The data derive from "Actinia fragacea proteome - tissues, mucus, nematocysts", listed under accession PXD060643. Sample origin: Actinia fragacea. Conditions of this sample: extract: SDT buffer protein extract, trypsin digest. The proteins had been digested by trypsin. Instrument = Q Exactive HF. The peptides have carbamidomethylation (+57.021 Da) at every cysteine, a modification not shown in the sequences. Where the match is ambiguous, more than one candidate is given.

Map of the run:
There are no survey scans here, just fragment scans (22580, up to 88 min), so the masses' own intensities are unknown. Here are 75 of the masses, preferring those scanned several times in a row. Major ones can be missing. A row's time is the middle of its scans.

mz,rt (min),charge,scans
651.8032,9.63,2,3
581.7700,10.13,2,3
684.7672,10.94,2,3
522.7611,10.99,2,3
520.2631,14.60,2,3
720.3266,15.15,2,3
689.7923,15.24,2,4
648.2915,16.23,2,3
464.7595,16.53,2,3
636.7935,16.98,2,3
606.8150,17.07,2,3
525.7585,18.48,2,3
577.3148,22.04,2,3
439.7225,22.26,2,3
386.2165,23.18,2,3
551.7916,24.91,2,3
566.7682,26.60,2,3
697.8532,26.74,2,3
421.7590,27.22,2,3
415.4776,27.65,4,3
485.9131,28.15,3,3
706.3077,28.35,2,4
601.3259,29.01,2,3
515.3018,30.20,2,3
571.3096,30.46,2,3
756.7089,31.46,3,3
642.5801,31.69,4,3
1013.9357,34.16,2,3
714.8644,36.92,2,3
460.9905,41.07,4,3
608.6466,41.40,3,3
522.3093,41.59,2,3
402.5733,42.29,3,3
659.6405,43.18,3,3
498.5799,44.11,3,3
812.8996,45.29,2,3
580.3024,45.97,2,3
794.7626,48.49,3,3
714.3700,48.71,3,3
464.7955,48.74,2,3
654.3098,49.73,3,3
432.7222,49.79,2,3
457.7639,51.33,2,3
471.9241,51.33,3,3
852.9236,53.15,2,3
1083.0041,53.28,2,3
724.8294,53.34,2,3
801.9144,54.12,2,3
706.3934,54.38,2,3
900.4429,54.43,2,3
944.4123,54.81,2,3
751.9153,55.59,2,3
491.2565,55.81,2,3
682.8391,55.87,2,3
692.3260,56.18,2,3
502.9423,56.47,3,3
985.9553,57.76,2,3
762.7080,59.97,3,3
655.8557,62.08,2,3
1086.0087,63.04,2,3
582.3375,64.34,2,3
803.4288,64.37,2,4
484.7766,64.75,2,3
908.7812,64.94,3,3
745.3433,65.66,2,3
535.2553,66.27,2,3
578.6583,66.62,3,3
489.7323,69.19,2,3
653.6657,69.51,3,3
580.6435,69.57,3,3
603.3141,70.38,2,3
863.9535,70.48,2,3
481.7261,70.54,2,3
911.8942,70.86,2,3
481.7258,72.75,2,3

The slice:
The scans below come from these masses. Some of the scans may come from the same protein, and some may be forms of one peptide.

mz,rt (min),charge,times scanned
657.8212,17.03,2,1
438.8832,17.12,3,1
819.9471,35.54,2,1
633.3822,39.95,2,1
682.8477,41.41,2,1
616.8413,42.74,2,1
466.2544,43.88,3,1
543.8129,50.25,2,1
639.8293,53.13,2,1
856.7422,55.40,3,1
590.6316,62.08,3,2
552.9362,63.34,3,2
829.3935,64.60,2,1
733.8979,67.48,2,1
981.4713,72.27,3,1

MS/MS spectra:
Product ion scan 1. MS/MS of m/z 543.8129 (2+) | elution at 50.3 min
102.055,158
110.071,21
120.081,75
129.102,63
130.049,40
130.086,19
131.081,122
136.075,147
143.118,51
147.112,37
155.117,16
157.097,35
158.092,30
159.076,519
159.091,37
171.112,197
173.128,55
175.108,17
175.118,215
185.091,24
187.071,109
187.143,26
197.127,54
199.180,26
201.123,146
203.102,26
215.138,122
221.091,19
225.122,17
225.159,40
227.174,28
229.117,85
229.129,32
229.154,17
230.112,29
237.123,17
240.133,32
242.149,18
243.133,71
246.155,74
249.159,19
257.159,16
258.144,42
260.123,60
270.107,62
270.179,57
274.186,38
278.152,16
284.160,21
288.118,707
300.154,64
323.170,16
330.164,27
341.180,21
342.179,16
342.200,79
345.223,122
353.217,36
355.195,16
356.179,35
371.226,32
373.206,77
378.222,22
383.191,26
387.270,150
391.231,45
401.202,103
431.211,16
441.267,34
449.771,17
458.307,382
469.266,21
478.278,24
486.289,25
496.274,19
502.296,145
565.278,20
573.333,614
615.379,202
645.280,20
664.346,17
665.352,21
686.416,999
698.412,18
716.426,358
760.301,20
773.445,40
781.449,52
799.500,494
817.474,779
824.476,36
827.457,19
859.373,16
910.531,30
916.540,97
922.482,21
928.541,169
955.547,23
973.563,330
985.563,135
Matched peaks: y1+ 175.118 | y2+ 246.155 | y3+ 345.223 | y4+ 458.307 | y5+ 573.333 | y6+ 686.416 | y7+ 799.500 | y8+ 928.541 | y9+ 985.563 | b2+ 159.076 | b3+ 288.118 | b4+ 401.202 | y1-NH3+ 158.092 | y2-NH3+ 229.129 | y8-H2O+ 910.531 | b3-H2O+ 270.107 | b4-H2O+ 383.191 | b5-H2O+ 496.274 | a2+ 131.081 | a3+ 260.123 | a4+ 373.206 | int. VA-CO 143.118 | int. VA 171.112 | int. GE 187.071 | int. IL-CO 199.180 | int. LD-CO 201.123 | int. EI-CO 215.138 | int. EI-H2O 225.122 | int. IL 227.174 | int. LD 229.117 | int. EI 243.133 | int. GEI 300.154 | int. ILD 342.200 | int. LDIV 441.267 | immonium E 102.055
Best match: TGEILDIVAR
Reliability: 99%

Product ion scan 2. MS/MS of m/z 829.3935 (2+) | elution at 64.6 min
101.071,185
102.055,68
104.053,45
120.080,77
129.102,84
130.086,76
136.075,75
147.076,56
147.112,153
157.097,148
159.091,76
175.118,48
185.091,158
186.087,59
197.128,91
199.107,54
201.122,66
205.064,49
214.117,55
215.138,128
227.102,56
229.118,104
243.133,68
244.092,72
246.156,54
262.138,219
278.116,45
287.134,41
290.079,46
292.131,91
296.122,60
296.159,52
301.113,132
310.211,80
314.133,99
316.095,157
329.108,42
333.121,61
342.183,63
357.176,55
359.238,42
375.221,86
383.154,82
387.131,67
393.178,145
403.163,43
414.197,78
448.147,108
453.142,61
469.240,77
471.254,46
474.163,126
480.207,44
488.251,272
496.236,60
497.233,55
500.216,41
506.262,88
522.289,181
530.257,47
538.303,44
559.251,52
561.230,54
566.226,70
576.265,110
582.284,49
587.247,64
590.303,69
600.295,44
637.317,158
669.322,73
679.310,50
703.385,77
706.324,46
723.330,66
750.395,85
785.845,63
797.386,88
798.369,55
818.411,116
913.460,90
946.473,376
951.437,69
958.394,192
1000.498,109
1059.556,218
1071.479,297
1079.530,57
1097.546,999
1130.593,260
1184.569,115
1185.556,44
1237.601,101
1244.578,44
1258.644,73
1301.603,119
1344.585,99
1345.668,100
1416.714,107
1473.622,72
Matched peaks: y1+ 147.112 | y2+ 262.138 | y3+ 375.221 | y4+ 522.289 | y5+ 637.317 | y6+ 750.395 | y7+ 913.460 | y8+ 1000.498 | y9+ 1097.546 | y10+ 1244.578 | y11+ 1301.603 | b2+ 229.118 | b3+ 357.176 | b4+ 414.197 | b5+ 561.230 | y1-H2O+ 129.102 | y1-NH3+ 130.086 | y9-H2O+ 1079.530 | y11-CH4SO+ 1237.601 | y12-H2O++ 706.324 | b5-CH4SO+ 497.233 | a2+ 201.122 | parent-CH4SO++ 797.386 | int. DQG 301.113 | int. QGM[Oxidation] 333.121 | int. DQGM[Oxidation] 448.147 | int. PSYLD 576.265 | int. PSYLDF 723.330 | immonium Q 101.071 | immonium M 104.053 | immonium F 120.080 | immonium Y 136.075
Best match: IDQGM[Oxidation]PSYLDFLDK
Reliability: 99%

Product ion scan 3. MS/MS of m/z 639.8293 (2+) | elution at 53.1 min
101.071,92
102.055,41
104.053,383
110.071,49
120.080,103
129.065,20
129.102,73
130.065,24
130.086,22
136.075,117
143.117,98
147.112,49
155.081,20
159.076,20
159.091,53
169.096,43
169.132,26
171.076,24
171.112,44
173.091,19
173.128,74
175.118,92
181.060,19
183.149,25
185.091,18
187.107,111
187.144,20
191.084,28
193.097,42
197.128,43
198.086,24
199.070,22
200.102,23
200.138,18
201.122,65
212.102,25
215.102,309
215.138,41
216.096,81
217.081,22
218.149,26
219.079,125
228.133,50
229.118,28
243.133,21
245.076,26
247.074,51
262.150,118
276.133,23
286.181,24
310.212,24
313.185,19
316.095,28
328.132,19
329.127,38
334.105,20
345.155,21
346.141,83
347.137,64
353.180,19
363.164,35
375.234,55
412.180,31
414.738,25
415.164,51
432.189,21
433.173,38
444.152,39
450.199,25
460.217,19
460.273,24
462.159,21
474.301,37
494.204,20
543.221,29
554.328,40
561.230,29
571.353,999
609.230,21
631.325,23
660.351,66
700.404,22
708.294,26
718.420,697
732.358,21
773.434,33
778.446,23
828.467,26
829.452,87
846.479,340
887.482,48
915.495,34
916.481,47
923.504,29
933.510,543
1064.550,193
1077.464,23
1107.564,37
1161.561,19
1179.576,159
Matched peaks: y1+ 175.118 | y2+ 262.150 | y3+ 375.234 | y4+ 474.301 | y5+ 571.353 | y5++ 286.181 | y6+ 718.420 | y7+ 846.479 | y9+ 1064.550 | y10+ 1179.576 | b2+ 215.102 | b4+ 433.173 | b5+ 561.230 | b6+ 708.294 | y5-NH3+ 554.328 | y6-H2O+ 700.404 | y7-H2O+ 828.467 | y7-NH3+ 829.452 | y7-H2O++ 414.738 | y10-H2O+ 1161.561 | b4-H2O+ 415.164 | b5-H2O+ 543.221 | a2+ 187.107 | int. PV-CO 169.132 | int. IS-CO 173.128 | int. M[Oxidation]A-CO 191.084 | int. PV 197.128 | int. AQ 200.102 | int. IS 201.122 | int. M[Oxidation]A 219.079 | int. QF 276.133 | int. PVI 310.212 | int. DM[Oxidation]A 334.105 | int. M[Oxidation]AQ 347.137 | int. DM[Oxidation]AQ 462.159 | int. M[Oxidation]AQF 494.204 | immonium Q 101.071 | immonium M 104.053 | immonium F 120.080
Best match: VDM[Oxidation]AQFPVISR
Reliability: 99%

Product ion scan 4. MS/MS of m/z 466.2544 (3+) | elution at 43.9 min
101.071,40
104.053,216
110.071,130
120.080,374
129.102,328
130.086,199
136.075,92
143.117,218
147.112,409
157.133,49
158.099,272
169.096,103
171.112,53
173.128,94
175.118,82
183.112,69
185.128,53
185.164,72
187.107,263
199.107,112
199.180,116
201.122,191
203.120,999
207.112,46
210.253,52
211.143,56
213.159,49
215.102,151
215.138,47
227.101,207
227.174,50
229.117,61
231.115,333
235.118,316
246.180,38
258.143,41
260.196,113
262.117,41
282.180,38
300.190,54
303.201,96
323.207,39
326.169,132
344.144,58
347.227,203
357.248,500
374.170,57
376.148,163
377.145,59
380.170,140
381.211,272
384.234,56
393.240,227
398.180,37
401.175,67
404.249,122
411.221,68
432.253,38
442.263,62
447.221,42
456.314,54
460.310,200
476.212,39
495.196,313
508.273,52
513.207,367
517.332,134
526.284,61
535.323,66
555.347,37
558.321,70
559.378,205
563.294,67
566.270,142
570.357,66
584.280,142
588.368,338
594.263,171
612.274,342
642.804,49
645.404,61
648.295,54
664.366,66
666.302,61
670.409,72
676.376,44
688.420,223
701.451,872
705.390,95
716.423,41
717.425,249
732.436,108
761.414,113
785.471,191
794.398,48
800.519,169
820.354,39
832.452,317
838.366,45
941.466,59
Matched peaks: y1+ 147.112 | y2+ 260.196 | y3+ 347.227 | y4+ 460.310 | y5+ 559.378 | y6+ 688.420 | y7+ 785.471 | y7++ 393.240 | b2+ 235.118 | b3+ 398.180 | b4+ 513.207 | b5+ 612.274 | b7+ 838.366 | y1-H2O+ 129.102 | y1-NH3+ 130.086 | y6-H2O+ 670.409 | y7-H2O++ 384.234 | b3-H2O+ 380.170 | b4-H2O+ 495.196 | b5-H2O+ 594.263 | b7-H2O+ 820.354 | a5+ 584.280 | int. VIS-H2O 282.180 | int. VIS 300.190 | int. VPE 326.169 | int. PYD 376.148 | int. PEVIS 526.284 | immonium H 110.071 | immonium Y 136.075
Best match: HPYDVPEVISLK
Reliability: 99%

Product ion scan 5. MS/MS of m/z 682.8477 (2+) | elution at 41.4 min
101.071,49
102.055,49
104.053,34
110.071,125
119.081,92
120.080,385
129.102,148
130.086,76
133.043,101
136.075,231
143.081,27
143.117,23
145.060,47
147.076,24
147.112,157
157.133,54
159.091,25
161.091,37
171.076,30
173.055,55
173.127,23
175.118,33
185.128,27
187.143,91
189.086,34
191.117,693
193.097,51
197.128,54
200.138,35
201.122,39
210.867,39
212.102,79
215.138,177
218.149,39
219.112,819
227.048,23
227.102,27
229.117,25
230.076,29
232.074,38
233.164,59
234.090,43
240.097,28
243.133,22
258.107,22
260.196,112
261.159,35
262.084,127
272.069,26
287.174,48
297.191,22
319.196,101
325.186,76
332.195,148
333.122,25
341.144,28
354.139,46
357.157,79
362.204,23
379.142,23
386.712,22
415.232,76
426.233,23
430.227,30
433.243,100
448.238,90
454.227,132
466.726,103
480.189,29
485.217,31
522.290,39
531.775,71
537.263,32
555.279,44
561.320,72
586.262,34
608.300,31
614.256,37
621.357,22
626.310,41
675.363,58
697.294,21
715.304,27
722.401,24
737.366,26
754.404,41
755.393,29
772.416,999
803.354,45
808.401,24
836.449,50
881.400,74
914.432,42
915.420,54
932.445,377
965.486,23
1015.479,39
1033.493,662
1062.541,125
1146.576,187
Matched peaks: y1+ 147.112 | y2+ 218.149 | y3+ 319.196 | y4+ 448.238 | y5+ 561.320 | y6+ 675.363 | y7+ 772.416 | y7++ 386.712 | y8+ 932.445 | y8++ 466.726 | y9+ 1033.493 | y10+ 1146.576 | b2+ 219.112 | b3+ 332.195 | b4+ 433.243 | y1-H2O+ 129.102 | y1-NH3+ 130.086 | y2-H2O+ 200.138 | y2-NH3+ 201.122 | y4-H2O+ 430.227 | y7-H2O+ 754.404 | y7-NH3+ 755.393 | y8-H2O+ 914.432 | y8-NH3+ 915.420 | y9-H2O+ 1015.479 | b4-H2O+ 415.232 | a2+ 191.117 | int. IT-CO 187.143 | int. IT-H2O 197.128 | int. PN 212.102 | int. IT 215.138 | int. FI-CO 233.164 | int. TC-CO 234.090 | int. LE 243.133 | int. FI 261.159 | int. TC 262.084 | int. PNL 325.186 | int. FIT 362.204 | int. PNLE 454.227 | int. CPNL 485.217 | int. PNLETA 626.310 | immonium E 102.055 | immonium F 120.080 | immonium C(cam) 133.043
Best match: AFITCPNLETAK
Reliability: 99%

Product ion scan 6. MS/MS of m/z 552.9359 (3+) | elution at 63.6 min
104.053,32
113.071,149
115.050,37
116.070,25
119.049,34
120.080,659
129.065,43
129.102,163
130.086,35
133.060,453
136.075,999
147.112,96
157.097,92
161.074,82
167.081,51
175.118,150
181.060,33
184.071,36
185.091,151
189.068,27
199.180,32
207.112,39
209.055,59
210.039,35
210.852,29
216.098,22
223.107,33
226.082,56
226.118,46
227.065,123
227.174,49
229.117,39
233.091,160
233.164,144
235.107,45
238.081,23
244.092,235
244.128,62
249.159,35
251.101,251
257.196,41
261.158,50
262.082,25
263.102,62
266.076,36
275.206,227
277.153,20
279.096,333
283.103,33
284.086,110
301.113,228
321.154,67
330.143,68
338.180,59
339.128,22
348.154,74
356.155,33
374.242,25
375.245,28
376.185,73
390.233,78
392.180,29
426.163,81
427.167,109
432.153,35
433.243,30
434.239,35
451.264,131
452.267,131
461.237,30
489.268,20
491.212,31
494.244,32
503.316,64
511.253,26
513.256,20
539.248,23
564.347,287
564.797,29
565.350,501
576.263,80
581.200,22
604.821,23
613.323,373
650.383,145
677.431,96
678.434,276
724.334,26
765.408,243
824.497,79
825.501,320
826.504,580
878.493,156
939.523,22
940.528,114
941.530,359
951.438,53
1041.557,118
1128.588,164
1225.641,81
Matched peaks: y1+ 147.112 | y2+ 275.206 | y3+ 390.233 | y4+ 503.316 | y5+ 650.383 | y6+ 765.408 | y7+ 878.493 | y8+ 1041.557 | y9+ 1128.588 | y9++ 564.797 | y10+ 1225.641 | y10++ 613.323 | b2+ 244.092 | b3+ 301.113 | b4+ 432.153 | y1-H2O+ 129.102 | y1-NH3+ 130.086 | y2-H2O+ 257.196 | b2-H2O+ 226.082 | b2-NH3+ 227.065 | b3-H2O+ 283.103 | b3-NH3+ 284.086 | a2+ 216.098 | int. PSY-H2O 330.143 | int. PSY 348.154 | int. LDF 376.185 | int. YLD 392.180 | int. PSYL 461.237 | int. LDFL 489.268 | int. DFLD 491.212 | int. YLDF 539.248 | int. PSYLD 576.263 | immonium M 104.053 | immonium F 120.080 | immonium Y 136.075
Best match: DQGMPSYLDFLDKK
Reliability: 99%

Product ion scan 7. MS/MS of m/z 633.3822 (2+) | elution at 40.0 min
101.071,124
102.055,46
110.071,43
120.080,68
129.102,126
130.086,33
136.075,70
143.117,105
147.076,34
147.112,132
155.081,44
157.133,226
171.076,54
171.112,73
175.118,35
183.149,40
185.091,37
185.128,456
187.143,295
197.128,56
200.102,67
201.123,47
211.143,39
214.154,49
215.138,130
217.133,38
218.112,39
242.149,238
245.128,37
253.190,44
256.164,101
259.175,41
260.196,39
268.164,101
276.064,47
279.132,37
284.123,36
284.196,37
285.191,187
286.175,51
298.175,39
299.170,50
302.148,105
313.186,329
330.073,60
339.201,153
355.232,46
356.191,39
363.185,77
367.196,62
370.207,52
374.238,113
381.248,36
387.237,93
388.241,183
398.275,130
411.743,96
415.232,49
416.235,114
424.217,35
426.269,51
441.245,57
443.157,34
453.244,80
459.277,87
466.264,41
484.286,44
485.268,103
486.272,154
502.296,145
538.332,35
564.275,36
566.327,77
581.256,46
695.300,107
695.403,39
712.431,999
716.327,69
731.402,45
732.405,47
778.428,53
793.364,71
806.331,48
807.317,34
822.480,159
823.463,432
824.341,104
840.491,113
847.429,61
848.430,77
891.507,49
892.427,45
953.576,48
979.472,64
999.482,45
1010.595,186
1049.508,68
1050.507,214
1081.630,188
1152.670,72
Matched peaks: y1+ 147.112 | y2+ 260.196 | y3+ 374.238 | y4+ 502.296 | y6+ 712.431 | y7+ 840.491 | y8+ 953.576 | y9+ 1010.595 | y10+ 1081.630 | y11+ 1152.670 | b2+ 185.128 | b3+ 256.164 | b4+ 313.186 | b5+ 426.269 | y1-H2O+ 129.102 | y1-NH3+ 130.086 | y4-H2O+ 484.286 | y4-NH3+ 485.268 | y6-NH3+ 695.403 | y7-NH3+ 823.463 | a2+ 157.133 | a4+ 285.191 | a5+ 398.275 | int. AAG 200.102 | int. AGI 242.149 | int. GIQ 299.170 | int. IQP 339.201 | int. IQN 356.191 | int. AGIQ 370.207 | int. PIQN 453.244 | int. PIQNL 566.327 | immonium Q 101.071
Best match: IAAGIQPIQNLK
Reliability: 99%

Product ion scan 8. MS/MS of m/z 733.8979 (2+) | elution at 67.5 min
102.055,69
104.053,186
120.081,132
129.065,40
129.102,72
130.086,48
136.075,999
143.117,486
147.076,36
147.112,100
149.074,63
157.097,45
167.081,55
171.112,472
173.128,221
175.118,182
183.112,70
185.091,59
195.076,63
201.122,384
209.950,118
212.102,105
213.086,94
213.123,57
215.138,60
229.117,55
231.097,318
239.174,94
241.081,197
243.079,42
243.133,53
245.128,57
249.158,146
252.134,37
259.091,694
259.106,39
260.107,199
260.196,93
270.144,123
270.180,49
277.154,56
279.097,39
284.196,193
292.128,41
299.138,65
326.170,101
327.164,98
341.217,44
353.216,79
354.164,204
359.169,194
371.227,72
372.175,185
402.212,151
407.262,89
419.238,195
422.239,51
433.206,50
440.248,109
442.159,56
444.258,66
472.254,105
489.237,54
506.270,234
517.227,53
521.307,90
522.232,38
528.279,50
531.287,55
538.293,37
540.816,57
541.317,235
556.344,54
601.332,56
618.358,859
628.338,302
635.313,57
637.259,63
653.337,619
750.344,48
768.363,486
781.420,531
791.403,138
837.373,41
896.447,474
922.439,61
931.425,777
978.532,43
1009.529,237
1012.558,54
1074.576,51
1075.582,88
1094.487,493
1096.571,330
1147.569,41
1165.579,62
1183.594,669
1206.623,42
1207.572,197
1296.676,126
Matched peaks: y1+ 147.112 | y2+ 260.196 | y3+ 407.262 | y4+ 521.307 | y5+ 618.358 | y6+ 781.420 | y7+ 896.447 | y8+ 1009.529 | y9+ 1096.571 | y10+ 1183.594 | y11+ 1296.676 | b2+ 171.112 | b3+ 284.196 | b4+ 371.227 | y1-H2O+ 129.102 | y1-NH3+ 130.086 | y5-NH3+ 601.332 | y10-H2O+ 1165.579 | b4-H2O+ 353.216 | b5-H2O+ 440.248 | a2+ 143.117 | int. PNF 359.169 | int. PNFL 472.254 | int. YPNF 522.232 | immonium F 120.081 | immonium Y 136.075
Best match: GIISSIDYPNFLK
Reliability: 99%
Probable second peptide in the scan: DLYANTVLSGGSTMYPGIADR/3 at m/z 734.35, with y1+ 175.118 | b2+ 229.117 | y5+ 531.287 | y6+ 628.338 | y7+ 791.403 | y8+ 922.439

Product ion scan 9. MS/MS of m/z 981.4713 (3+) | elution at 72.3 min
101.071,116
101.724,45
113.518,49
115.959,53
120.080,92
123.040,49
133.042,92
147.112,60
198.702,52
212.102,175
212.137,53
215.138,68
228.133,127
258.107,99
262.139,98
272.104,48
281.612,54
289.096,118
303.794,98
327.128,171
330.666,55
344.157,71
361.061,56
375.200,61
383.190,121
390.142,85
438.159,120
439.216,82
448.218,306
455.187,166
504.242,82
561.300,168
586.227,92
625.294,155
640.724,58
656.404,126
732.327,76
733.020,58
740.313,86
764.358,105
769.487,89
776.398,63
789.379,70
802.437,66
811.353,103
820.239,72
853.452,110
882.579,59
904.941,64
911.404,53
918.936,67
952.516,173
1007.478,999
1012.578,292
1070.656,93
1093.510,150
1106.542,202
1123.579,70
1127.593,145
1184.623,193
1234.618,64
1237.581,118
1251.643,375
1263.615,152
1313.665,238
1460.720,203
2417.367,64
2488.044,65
Matched peaks: y1+ 147.112 | y3+ 439.216 | y4+ 625.294 | y5+ 740.313 | y6+ 811.353 | y8+ 1007.478 | y8++ 504.242 | y9+ 1106.542 | y10+ 1237.581 | b2+ 228.133 | b3+ 375.200 | b7+ 853.452 | b8+ 952.516 | b10+ 1123.579 | b11+ 1251.643 | b14++ 789.379 | b16++ 918.936 | y12-NH3++ 732.327 | y19-NH3++ 1093.510 | b11-NH3+ 1234.618 | int. PN 212.102 | int. PND 327.128 | int. PVAD 383.190 | int. QPND 455.187 | int. PNDQM 586.227 | immonium Q 101.071 | immonium F 120.080
Best match: LNFIDHIVGNQPNDQMVPVADWYEK
Reliability: 90%

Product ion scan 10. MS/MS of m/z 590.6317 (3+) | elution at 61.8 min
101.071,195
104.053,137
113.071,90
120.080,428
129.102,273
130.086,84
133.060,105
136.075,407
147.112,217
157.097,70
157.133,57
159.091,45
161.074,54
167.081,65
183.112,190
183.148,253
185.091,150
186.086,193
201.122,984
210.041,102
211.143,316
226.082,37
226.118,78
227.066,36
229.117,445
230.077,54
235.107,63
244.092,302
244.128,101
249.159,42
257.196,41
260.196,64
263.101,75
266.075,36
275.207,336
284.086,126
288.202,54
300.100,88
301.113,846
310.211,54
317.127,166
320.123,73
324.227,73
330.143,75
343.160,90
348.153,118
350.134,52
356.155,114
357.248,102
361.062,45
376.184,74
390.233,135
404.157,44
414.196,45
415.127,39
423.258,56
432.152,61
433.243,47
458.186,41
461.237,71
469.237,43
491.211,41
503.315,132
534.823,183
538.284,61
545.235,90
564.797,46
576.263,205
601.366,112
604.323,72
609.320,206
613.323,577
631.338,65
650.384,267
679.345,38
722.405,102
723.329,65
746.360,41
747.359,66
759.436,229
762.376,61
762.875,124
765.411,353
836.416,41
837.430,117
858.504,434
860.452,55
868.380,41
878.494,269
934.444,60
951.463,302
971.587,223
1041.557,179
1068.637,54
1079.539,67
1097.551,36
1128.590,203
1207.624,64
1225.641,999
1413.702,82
Relative to scan 6, the neutral mass is about 113.09 Da heavier. The peaks in common include scan 6's y5+, y6+, y7+, y8+, y9+, y9++, y10+ and y10++. Shifted by that mass: that scan's b3+ to 414.196 (b4+ here), b4+ to 545.235 (b5+ here).
Matched peaks: y1+ 147.112 | y2+ 275.207 | y3+ 390.233 | y4+ 503.315 | y5+ 650.384 | y6+ 765.411 | y7+ 878.494 | y8+ 1041.557 | y9+ 1128.590 | y9++ 564.797 | y10+ 1225.641 | y10++ 613.323 | y12+ 1413.702 | b2+ 229.117 | b4+ 414.196 | b5+ 545.235 | y1-H2O+ 129.102 | y1-NH3+ 130.086 | y2-H2O+ 257.196 | y10-H2O+ 1207.624 | y10-H2O++ 604.323 | y13-H2O++ 762.376 | y13-NH3++ 762.875 | a2+ 201.122 | int. PS-CO 157.097 | int. PS-H2O 167.081 | int. PS 185.091 | int. QG 186.086 | int. DF-CO 235.107 | int. DQ 244.092 | int. DK 244.128 | int. DF 263.101 | int. DQG 301.113 | int. QGM 317.127 | int. PSY-H2O 330.143 | int. PSY 348.153 | int. LDF 376.184 | int. DQGM 432.152 | int. PSYL 461.237 | int. DFLD 491.211 | int. PSYLD 576.263 | int. PSYLDF 723.329 | immonium Q 101.071 | immonium M 104.053 | immonium F 120.080 | immonium Y 136.075
Best match: IDQGMPSYLDFLDKK
Reliability: 99%

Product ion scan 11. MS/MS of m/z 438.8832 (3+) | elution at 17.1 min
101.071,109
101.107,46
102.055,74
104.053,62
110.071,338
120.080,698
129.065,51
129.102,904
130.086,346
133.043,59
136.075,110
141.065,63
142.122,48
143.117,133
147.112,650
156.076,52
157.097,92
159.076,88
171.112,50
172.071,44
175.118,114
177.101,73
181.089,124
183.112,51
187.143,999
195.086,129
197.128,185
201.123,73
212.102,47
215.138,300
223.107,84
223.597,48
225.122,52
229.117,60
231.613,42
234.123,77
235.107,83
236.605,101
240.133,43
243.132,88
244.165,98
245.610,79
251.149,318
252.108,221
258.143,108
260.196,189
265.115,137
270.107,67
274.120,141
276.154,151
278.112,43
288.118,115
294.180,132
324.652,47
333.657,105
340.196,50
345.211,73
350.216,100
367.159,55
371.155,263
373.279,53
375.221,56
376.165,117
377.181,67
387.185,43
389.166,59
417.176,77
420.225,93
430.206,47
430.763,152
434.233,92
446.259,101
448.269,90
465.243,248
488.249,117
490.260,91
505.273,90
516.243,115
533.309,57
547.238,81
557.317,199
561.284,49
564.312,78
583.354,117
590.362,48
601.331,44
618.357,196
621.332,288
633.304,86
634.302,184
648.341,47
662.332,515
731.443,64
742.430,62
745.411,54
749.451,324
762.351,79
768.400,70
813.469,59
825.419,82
Matched peaks: y1+ 147.112 | y2+ 294.180 | y4+ 465.243 | y5+ 564.312 | y6+ 621.332 | y7+ 768.400 | y8+ 825.419 | b2+ 252.108 | b3+ 389.166 | b3++ 195.086 | b4++ 245.610 | b5+ 547.238 | b5++ 274.120 | b7++ 376.165 | y1-H2O+ 129.102 | y1-NH3+ 130.086 | b3-H2O+ 371.155 | b4-H2O++ 236.605 | b5-H2O++ 265.115 | b7-H2O++ 367.159 | immonium K 101.107 | immonium H 110.071 | immonium F 120.080
Best match: HNHTGFGVGNFK
Reliability: 99%

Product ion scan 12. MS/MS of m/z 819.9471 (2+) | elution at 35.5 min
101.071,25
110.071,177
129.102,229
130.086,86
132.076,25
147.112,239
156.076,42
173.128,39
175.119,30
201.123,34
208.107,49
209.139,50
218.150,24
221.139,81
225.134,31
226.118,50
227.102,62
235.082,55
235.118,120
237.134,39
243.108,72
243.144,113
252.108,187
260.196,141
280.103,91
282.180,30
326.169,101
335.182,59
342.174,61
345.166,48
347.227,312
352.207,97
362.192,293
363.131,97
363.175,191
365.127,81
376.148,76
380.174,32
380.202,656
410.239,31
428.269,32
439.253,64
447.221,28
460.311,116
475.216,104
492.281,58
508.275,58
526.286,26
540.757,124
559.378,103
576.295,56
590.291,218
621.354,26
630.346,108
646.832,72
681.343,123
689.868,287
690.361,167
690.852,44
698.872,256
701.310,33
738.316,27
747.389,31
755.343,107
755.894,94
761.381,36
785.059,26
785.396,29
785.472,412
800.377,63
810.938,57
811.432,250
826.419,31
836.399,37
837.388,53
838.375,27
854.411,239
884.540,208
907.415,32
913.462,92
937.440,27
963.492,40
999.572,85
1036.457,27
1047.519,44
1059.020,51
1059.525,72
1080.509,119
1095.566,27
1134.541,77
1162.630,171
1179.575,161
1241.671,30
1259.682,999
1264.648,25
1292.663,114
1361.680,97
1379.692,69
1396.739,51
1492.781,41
Against scan 4, this peptide measures about 242.14 Da heavier. Recurring here: scan 4's y1+, y2+, y3+, y4+, y5+ and y7+. Moved by the same mass: that scan's b4+ to 755.343 (b6+ here), b5+ to 854.411 (b7+ here), b7+ to 1080.509 (b9+ here).
Matched peaks: y1+ 147.112 | y2+ 260.196 | y3+ 347.227 | y4+ 460.311 | y5+ 559.378 | y7+ 785.472 | y8+ 884.540 | y9+ 999.572 | y10+ 1162.630 | y11+ 1259.682 | y11++ 630.346 | y12+ 1396.739 | y12++ 698.872 | y13++ 755.894 | b2+ 243.144 | b3+ 380.202 | b6+ 755.343 | b7+ 854.411 | b9+ 1080.509 | b9++ 540.757 | b10+ 1179.575 | b10++ 590.291 | b11+ 1292.663 | b11++ 646.832 | b12+ 1379.692 | b13+ 1492.781 | y1-H2O+ 129.102 | y1-NH3+ 130.086 | y11-H2O+ 1241.671 | y12-H2O++ 689.868 | y13-NH3++ 747.389 | b2-H2O+ 225.134 | b2-NH3+ 226.118 | b3-H2O+ 362.192 | b3-NH3+ 363.175 | b6-NH3+ 738.316 | b7-H2O+ 836.399 | b7-NH3+ 837.388 | b12-H2O+ 1361.680 | b12-H2O++ 681.343 | a3+ 352.207 | a7+ 826.419 | parent-H2O++ 810.938 | parent-NH3++ 811.432 | int. IS-CO 173.128 | int. IS 201.123 | int. PE 227.102 | int. HP 235.118 | int. NH 252.108 | int. VPE 326.169 | int. PYD 376.148 | int. PEVI 439.253 | int. PYDV 475.216 | int. PEVIS 526.286 | int. PYDVPE 701.310 | immonium H 110.071
Best match: KNHPYDVPEVISLK
Reliability: 99%

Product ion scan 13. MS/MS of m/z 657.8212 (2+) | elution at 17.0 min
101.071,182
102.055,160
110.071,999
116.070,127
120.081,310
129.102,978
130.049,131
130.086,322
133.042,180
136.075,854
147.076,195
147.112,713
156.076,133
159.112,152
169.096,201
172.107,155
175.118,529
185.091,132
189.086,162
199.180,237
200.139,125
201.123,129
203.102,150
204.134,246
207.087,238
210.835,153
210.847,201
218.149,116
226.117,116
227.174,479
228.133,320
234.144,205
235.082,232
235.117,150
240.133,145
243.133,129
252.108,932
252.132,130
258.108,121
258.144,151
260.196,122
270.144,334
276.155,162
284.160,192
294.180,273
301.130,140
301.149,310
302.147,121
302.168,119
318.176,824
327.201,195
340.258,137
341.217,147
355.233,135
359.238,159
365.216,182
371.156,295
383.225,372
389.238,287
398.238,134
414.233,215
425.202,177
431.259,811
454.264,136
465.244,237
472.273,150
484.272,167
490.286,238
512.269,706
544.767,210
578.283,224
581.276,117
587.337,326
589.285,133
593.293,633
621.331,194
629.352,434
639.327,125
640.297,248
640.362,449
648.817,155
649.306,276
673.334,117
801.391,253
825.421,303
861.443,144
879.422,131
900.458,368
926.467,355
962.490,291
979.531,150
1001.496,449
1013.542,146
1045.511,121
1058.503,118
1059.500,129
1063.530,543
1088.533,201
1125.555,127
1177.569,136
The same neutral mass as scan 11, at another charge and at about the same time. Recurring here: that scan's b2+, y1+, y2+, y4+, y6+ and y8+.
Matched peaks: y1+ 147.112 | y2+ 294.180 | y4+ 465.244 | y6+ 621.331 | y8+ 825.421 | y9+ 926.467 | y10+ 1063.530 | y11+ 1177.569 | y11++ 589.285 | b2+ 252.108 | y1-H2O+ 129.102 | y1-NH3+ 130.086 | y10-H2O+ 1045.511 | b2-NH3+ 235.082 | b3-H2O+ 371.156 | parent-H2O++ 648.817 | parent-NH3++ 649.306 | immonium H 110.071 | immonium F 120.081
Best match: HNHTGFGVGNFK
Reliability: 99%

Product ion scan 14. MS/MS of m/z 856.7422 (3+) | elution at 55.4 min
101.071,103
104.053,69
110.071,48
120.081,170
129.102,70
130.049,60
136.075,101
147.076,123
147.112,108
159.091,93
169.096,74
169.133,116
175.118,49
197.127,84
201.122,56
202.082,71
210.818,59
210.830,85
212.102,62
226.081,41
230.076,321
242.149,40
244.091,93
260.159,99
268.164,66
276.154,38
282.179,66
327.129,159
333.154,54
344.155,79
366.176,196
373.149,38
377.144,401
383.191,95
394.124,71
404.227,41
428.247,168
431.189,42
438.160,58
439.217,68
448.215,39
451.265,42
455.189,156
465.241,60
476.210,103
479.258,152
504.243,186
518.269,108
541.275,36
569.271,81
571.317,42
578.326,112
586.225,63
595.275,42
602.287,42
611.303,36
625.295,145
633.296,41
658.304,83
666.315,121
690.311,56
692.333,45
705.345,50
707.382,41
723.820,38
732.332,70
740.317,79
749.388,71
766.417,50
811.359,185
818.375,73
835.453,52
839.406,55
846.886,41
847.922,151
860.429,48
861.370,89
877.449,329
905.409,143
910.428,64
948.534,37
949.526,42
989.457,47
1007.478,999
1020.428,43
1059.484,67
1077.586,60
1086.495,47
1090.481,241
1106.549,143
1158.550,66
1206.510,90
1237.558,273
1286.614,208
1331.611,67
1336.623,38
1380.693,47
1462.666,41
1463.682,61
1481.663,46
Against scan 9, the neutral mass is about 374.19 Da lighter. The peaks in common include scan 9's y1+, y3+, y4+, y5+, y6+, y8+, y8++ and y9+. Shifted by that mass, divided by the ion's charge: that scan's b7+ to 479.258 (b4+ here), b8+ to 578.326 (b5+ here), b10+ to 749.388 (b7+ here), b11+ to 877.449 (b8+ here), b14++ to 602.287 (b11++ here).
Matched peaks: y1+ 147.112 | y2+ 276.154 | y3+ 439.217 | y4+ 625.295 | y5+ 740.317 | y6+ 811.359 | y7+ 910.428 | y8+ 1007.478 | y8++ 504.243 | y9+ 1106.549 | b3+ 366.176 | b4+ 479.258 | b5+ 578.326 | b7+ 749.388 | b8+ 877.449 | b11++ 602.287 | b12++ 666.315 | b13+ 1462.666 | y1-H2O+ 129.102 | y12-NH3++ 732.332 | b8-NH3+ 860.429 | a2+ 201.122 | a4+ 451.265 | int. PVA 268.164 | int. PND 327.129 | int. ADW 373.149 | int. PVAD 383.191 | int. QPND 455.189 | int. DHIV 465.241 | int. PVADW 569.271 | int. PNDQM 586.225 | immonium Q 101.071 | immonium M 104.053 | immonium H 110.071 | immonium Y 136.075 | immonium W 159.091
Best match: IDHIVGNQPNDQMVPVADWYEK
Reliability: 99%

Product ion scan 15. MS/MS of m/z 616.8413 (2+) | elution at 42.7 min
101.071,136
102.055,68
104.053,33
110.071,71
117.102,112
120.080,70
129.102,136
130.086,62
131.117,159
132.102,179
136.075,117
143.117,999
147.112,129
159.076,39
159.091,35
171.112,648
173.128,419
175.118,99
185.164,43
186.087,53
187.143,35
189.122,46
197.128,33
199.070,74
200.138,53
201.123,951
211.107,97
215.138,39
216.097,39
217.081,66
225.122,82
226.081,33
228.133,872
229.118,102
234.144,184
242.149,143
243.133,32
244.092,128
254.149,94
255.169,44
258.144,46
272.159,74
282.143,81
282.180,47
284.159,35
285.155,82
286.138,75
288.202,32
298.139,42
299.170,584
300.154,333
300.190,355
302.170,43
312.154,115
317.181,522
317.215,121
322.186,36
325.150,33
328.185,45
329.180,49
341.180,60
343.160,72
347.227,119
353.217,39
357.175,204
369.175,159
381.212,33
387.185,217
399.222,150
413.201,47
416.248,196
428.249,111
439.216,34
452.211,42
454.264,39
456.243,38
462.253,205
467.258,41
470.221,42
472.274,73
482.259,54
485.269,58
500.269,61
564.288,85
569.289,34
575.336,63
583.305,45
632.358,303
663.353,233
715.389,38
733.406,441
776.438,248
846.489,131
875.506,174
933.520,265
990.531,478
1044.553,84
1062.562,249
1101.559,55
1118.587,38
Matched peaks: y1+ 147.112 | y2+ 234.144 | y3+ 347.227 | y4+ 462.253 | y5+ 575.336 | y6+ 632.358 | y7+ 733.406 | y8+ 846.489 | y9+ 933.520 | y10+ 1062.562 | b2+ 171.112 | b3+ 300.154 | b4+ 387.185 | b5+ 500.269 | y1-H2O+ 129.102 | y1-NH3+ 130.086 | y7-H2O+ 715.389 | y10-H2O+ 1044.553 | b3-H2O+ 282.143 | b4-H2O+ 369.175 | b5-H2O+ 482.259 | b6-H2O+ 583.305 | a2+ 143.117 | a3+ 272.159 | a5+ 472.274 | int. SLT-H2O 284.159 | int. GID 286.138 | int. SLT 302.170 | int. GIDI 399.222 | immonium E 102.055
Best match: AVESLTGIDISK
Reliability: 99%

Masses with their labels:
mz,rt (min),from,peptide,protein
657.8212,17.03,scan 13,HNHTGFGVGNFK,4-hydroxyphenylpyruvate dioxygenase (A0A6P8H8F0)
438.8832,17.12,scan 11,HNHTGFGVGNFK,4-hydroxyphenylpyruvate dioxygenase (A0A6P8H8F0)
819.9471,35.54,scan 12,KNHPYDVPEVISLK,Protein CutA homolog (A0A6P8I2X6)
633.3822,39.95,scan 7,IAAGIQPIQNLK,Maleylacetoacetate isomerase-like (A0A6P8I5L9)
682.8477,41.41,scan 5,AFITCPNLETAK,Protein CutA homolog (A0A6P8I2X6)
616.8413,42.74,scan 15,AVESLTGIDISK,Flotillin-1-like (A0A6P8JF55)
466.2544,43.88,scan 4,HPYDVPEVISLK,Protein CutA homolog (A0A6P8I2X6)
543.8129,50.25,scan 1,TGEILDIVAR,Flotillin-1-like (A0A6P8JF55)
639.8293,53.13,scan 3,VDM[Oxidation]AQFPVISR,Maleylacetoacetate isomerase-like (A0A6P8I5L9)
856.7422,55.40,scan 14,IDHIVGNQPNDQMVPVADWYEK,4-hydroxyphenylpyruvate dioxygenase (A0A6P8H8F0)
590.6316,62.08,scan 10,IDQGMPSYLDFLDKK,Protein CutA homolog (A0A6P8I2X6)
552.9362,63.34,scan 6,DQGMPSYLDFLDKK,Protein CutA homolog (A0A6P8I2X6)
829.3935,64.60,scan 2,IDQGM[Oxidation]PSYLDFLDK,Protein CutA homolog (A0A6P8I2X6)
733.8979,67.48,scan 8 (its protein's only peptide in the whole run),GIISSIDYPNFLK,High mobility group protein 20A-like isoform X1 (A0A6P8J391) (rests on one peptide)
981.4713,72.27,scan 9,LNFIDHIVGNQPNDQMVPVADWYEK,4-hydroxyphenylpyruvate dioxygenase (A0A6P8H8F0)

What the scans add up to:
- Scans 1 and 15: 2 peptides of Flotillin-1-like (LOC116308665, A0A6P8JF55, Actinia tenebrosa). These scans cover residues 396-405 and 409-420 of its 428 residues.
- Scans 2, 4, 5, 6, 10 and 12: 6 peptides of Protein CutA homolog (LOC116297729, A0A6P8I2X6, Actinia tenebrosa). These scans cover residues 36-47 and 104-132 of its 139 residues.
- Scans 3 and 7: 2 peptides of Maleylacetoacetate isomerase-like (LOC116296398, A0A6P8I5L9, Actinia tenebrosa). These scans cover residues 106-117 and 178-188 of its 218 residues.
- Scans 9, 11, 13 and 14: 3 peptides of 4-hydroxyphenylpyruvate dioxygenase (LOC116288807, A0A6P8H8F0, Actinia tenebrosa). These scans cover residues 853-877 and 1029-1040 of its 1055 residues.